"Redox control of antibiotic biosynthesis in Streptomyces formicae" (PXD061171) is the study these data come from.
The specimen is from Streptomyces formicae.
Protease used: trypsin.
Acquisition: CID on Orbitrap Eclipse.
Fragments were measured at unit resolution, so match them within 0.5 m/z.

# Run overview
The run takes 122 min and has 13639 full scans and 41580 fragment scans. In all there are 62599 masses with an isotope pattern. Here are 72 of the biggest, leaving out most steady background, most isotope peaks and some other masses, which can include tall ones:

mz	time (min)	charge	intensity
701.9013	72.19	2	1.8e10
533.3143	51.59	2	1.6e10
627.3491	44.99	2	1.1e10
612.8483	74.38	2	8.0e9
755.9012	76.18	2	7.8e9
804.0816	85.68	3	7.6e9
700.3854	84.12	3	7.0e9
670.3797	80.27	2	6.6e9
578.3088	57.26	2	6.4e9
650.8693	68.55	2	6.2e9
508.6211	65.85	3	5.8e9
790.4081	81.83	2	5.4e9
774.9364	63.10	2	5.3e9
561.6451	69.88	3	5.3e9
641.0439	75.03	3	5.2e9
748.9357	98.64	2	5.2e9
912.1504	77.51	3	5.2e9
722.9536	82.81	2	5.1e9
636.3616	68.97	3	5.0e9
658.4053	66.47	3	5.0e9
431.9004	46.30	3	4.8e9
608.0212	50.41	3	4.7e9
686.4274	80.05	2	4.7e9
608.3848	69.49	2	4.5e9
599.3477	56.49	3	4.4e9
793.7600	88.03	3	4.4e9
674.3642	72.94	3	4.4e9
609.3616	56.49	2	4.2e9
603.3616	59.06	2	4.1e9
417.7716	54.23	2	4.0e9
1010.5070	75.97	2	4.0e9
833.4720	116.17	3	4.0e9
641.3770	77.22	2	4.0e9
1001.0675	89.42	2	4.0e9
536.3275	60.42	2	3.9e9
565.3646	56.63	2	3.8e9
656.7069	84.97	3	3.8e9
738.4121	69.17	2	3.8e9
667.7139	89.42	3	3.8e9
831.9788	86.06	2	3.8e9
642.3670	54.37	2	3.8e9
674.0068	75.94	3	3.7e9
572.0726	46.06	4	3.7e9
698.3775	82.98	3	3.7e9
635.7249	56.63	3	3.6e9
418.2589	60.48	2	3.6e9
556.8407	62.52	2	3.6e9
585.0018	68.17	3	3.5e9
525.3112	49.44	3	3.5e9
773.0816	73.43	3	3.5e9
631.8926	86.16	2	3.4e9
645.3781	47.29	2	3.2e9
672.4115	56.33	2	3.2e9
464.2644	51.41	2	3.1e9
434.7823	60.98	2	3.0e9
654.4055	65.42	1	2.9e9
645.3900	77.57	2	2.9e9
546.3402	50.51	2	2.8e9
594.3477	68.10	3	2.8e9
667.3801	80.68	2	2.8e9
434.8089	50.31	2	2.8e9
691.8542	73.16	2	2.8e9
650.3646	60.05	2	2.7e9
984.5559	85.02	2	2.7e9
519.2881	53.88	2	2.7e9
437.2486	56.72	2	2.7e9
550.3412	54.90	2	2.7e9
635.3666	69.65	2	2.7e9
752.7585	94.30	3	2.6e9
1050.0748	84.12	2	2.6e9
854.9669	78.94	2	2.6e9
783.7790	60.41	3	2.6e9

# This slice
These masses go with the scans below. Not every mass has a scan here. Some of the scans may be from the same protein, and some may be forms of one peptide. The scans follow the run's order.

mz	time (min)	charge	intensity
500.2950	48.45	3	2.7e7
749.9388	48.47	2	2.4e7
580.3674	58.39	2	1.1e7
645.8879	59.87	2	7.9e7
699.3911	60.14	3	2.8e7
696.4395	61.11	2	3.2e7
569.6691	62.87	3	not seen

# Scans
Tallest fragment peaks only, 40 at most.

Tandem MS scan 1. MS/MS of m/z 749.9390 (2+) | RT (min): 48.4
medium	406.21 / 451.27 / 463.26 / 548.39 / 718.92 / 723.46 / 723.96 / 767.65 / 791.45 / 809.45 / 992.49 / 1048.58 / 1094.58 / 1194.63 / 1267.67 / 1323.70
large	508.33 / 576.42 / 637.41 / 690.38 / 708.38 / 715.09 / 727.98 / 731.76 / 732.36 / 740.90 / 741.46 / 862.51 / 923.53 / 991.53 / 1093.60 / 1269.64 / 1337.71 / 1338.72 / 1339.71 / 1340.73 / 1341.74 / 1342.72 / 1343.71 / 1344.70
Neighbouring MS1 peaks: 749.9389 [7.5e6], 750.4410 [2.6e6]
Suggested sequence: [+304.2071]-TGINTAEGK[+304.2071]
Certainty: confident, 99%
Could also be: none found
From: Multifunctional fusion protein (aroB, A0ABY3WTV9)
Fragment ions:
m/z 406.21: b1
m/z 451.27: y1
m/z 463.26: b2
m/z 508.33: y2
m/z 548.39: a3
m/z 576.42: b3
m/z 637.41: y3
m/z 690.38: b4
m/z 708.38: y4
m/z 740.90: parent-18(2+)
m/z 791.45: b5
m/z 809.45: y5
m/z 862.51: b6
m/z 923.53: y6
m/z 991.53: b7
m/z 992.49: b7 M+1
m/z 1048.58: b8
m/z 1093.60: y8
m/z 1094.58: y8 M+1

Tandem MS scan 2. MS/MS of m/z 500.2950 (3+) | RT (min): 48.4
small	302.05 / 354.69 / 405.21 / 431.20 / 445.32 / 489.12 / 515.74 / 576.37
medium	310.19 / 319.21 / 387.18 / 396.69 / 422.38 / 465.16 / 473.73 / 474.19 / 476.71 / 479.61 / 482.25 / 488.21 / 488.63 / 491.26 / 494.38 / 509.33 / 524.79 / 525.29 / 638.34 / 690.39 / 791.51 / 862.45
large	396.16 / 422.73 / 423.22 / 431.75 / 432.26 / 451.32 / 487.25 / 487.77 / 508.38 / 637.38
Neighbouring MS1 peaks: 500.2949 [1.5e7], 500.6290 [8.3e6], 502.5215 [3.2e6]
The same neutral mass as scan 1, in a different charge state and at about the same time. Recurring here: that scan's b3, b4, b5, b6, y1, y2 and y3.
Suggested sequence: [+304.2071]-TGINTAEGK[+304.2071]
Certainty: confident, 99%
Could also be: none found
From: Multifunctional fusion protein (aroB, A0ABY3WTV9)
Fragment ions:
m/z 319.21: y3(2+)
m/z 354.69: y4(2+)
m/z 387.18: b5-18(2+)
m/z 396.16: b5(2+) or y5-18(2+)
m/z 405.21: y5(2+)
m/z 422.73: b6-18(2+)
m/z 431.75: b6(2+)
m/z 445.32: b2-18
m/z 451.32: y1
m/z 487.25: b7-18(2+)
m/z 491.26: y2-17
m/z 494.38: parent-18(3+)
m/z 508.38: y2
m/z 509.33: y2 M+1
m/z 515.74: b8-18(2+)
m/z 524.79: b8(2+)
m/z 576.37: b3
m/z 637.38: y3
m/z 638.34: y3 M+1
m/z 690.39: b4
m/z 791.51: b5
m/z 862.45: b6

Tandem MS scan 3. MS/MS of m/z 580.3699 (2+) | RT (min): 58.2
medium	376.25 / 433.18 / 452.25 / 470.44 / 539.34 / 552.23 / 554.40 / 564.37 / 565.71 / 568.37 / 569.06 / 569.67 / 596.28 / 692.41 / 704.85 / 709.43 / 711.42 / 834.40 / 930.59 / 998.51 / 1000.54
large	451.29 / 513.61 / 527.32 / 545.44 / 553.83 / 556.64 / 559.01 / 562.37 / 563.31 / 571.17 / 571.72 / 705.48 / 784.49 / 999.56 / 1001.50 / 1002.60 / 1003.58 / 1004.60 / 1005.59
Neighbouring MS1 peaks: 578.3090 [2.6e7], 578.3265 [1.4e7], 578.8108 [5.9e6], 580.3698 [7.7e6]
Suggested sequence: unidentified

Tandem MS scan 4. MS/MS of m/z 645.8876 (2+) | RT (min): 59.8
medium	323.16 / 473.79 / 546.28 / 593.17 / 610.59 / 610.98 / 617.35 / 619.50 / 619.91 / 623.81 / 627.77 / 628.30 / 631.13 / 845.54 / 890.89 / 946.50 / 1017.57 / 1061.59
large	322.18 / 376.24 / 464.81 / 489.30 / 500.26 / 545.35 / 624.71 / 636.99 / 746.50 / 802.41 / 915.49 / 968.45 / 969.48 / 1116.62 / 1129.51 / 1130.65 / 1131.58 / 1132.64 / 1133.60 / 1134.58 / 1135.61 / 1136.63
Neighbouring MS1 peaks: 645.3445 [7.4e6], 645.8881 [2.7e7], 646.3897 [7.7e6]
Suggested sequence: [+304.2071]-ALGAEVTAVR
Certainty: confident, 99%
Could also be: none found
From: Molybdopterin molybdenumtransferase (KY5_4124, A0A291QBZ6)
Fragment ions:
m/z 376.24: b1
m/z 489.30: b2
m/z 545.35: y5
m/z 617.35: b4
m/z 636.99: parent-18(2+)
m/z 746.50: b5
m/z 802.41: y8
m/z 845.54: b6
m/z 915.49: y9
m/z 946.50: b7
m/z 1017.57: b8
m/z 1116.62: b9

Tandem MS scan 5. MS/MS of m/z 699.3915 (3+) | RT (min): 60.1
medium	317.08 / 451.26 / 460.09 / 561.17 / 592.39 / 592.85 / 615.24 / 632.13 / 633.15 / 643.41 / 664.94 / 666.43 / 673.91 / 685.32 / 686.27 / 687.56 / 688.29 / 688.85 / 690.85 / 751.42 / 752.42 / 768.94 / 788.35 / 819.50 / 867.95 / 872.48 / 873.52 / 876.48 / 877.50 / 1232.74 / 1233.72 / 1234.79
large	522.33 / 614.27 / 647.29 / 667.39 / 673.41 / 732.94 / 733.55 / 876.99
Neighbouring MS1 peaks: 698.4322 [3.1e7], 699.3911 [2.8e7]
Suggested sequence: not identified

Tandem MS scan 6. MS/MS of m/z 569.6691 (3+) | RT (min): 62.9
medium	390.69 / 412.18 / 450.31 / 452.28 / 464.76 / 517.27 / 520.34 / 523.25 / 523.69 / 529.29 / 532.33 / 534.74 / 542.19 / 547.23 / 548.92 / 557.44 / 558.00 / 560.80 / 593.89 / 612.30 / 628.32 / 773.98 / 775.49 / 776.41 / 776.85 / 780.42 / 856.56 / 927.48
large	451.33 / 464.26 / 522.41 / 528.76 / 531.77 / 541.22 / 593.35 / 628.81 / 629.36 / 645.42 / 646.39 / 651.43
Suggested sequence: [+304.2071]-IQVPNAEEAK[+304.2071]
Certainty: confident, 99%
Could also be: none found
From: Multifunctional fusion protein (aroB, A0ABY3WTV9)
Fragment ions:
m/z 390.69: y4(2+)
m/z 451.33: y1
m/z 452.28: y1 M+1
m/z 464.26: b6(2+)
m/z 522.41: y2
m/z 523.25: y2 M+1
m/z 528.76: b7(2+)
m/z 531.77: y7(2+)
m/z 593.35: b8(2+)
m/z 628.32: b3-17
m/z 628.81: b9(2+)
m/z 645.42: b3 or y9(2+)
m/z 651.43: y3
m/z 780.42: y4
m/z 856.56: b5
m/z 927.48: b6

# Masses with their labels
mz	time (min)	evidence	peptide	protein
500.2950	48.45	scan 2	[+304.2071]-TGINTAEGK[+304.2071]	aroB
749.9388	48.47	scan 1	[+304.2071]-TGINTAEGK[+304.2071]	aroB
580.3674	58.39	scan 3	unknown	-
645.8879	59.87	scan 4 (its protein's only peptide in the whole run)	[+304.2071]-ALGAEVTAVR	Molybdopterin molybdenumtransferase (A0A291QBZ6) (rests on one peptide)
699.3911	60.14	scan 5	unknown	-
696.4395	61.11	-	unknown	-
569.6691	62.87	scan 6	[+304.2071]-IQVPNAEEAK[+304.2071]	aroB

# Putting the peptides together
- Scans 1, 2 and 6: 2 peptides of Multifunctional fusion protein (aroB, A0ABY3WTV9). These scans cover residues 264-273 and 340-348 of its 556 residues.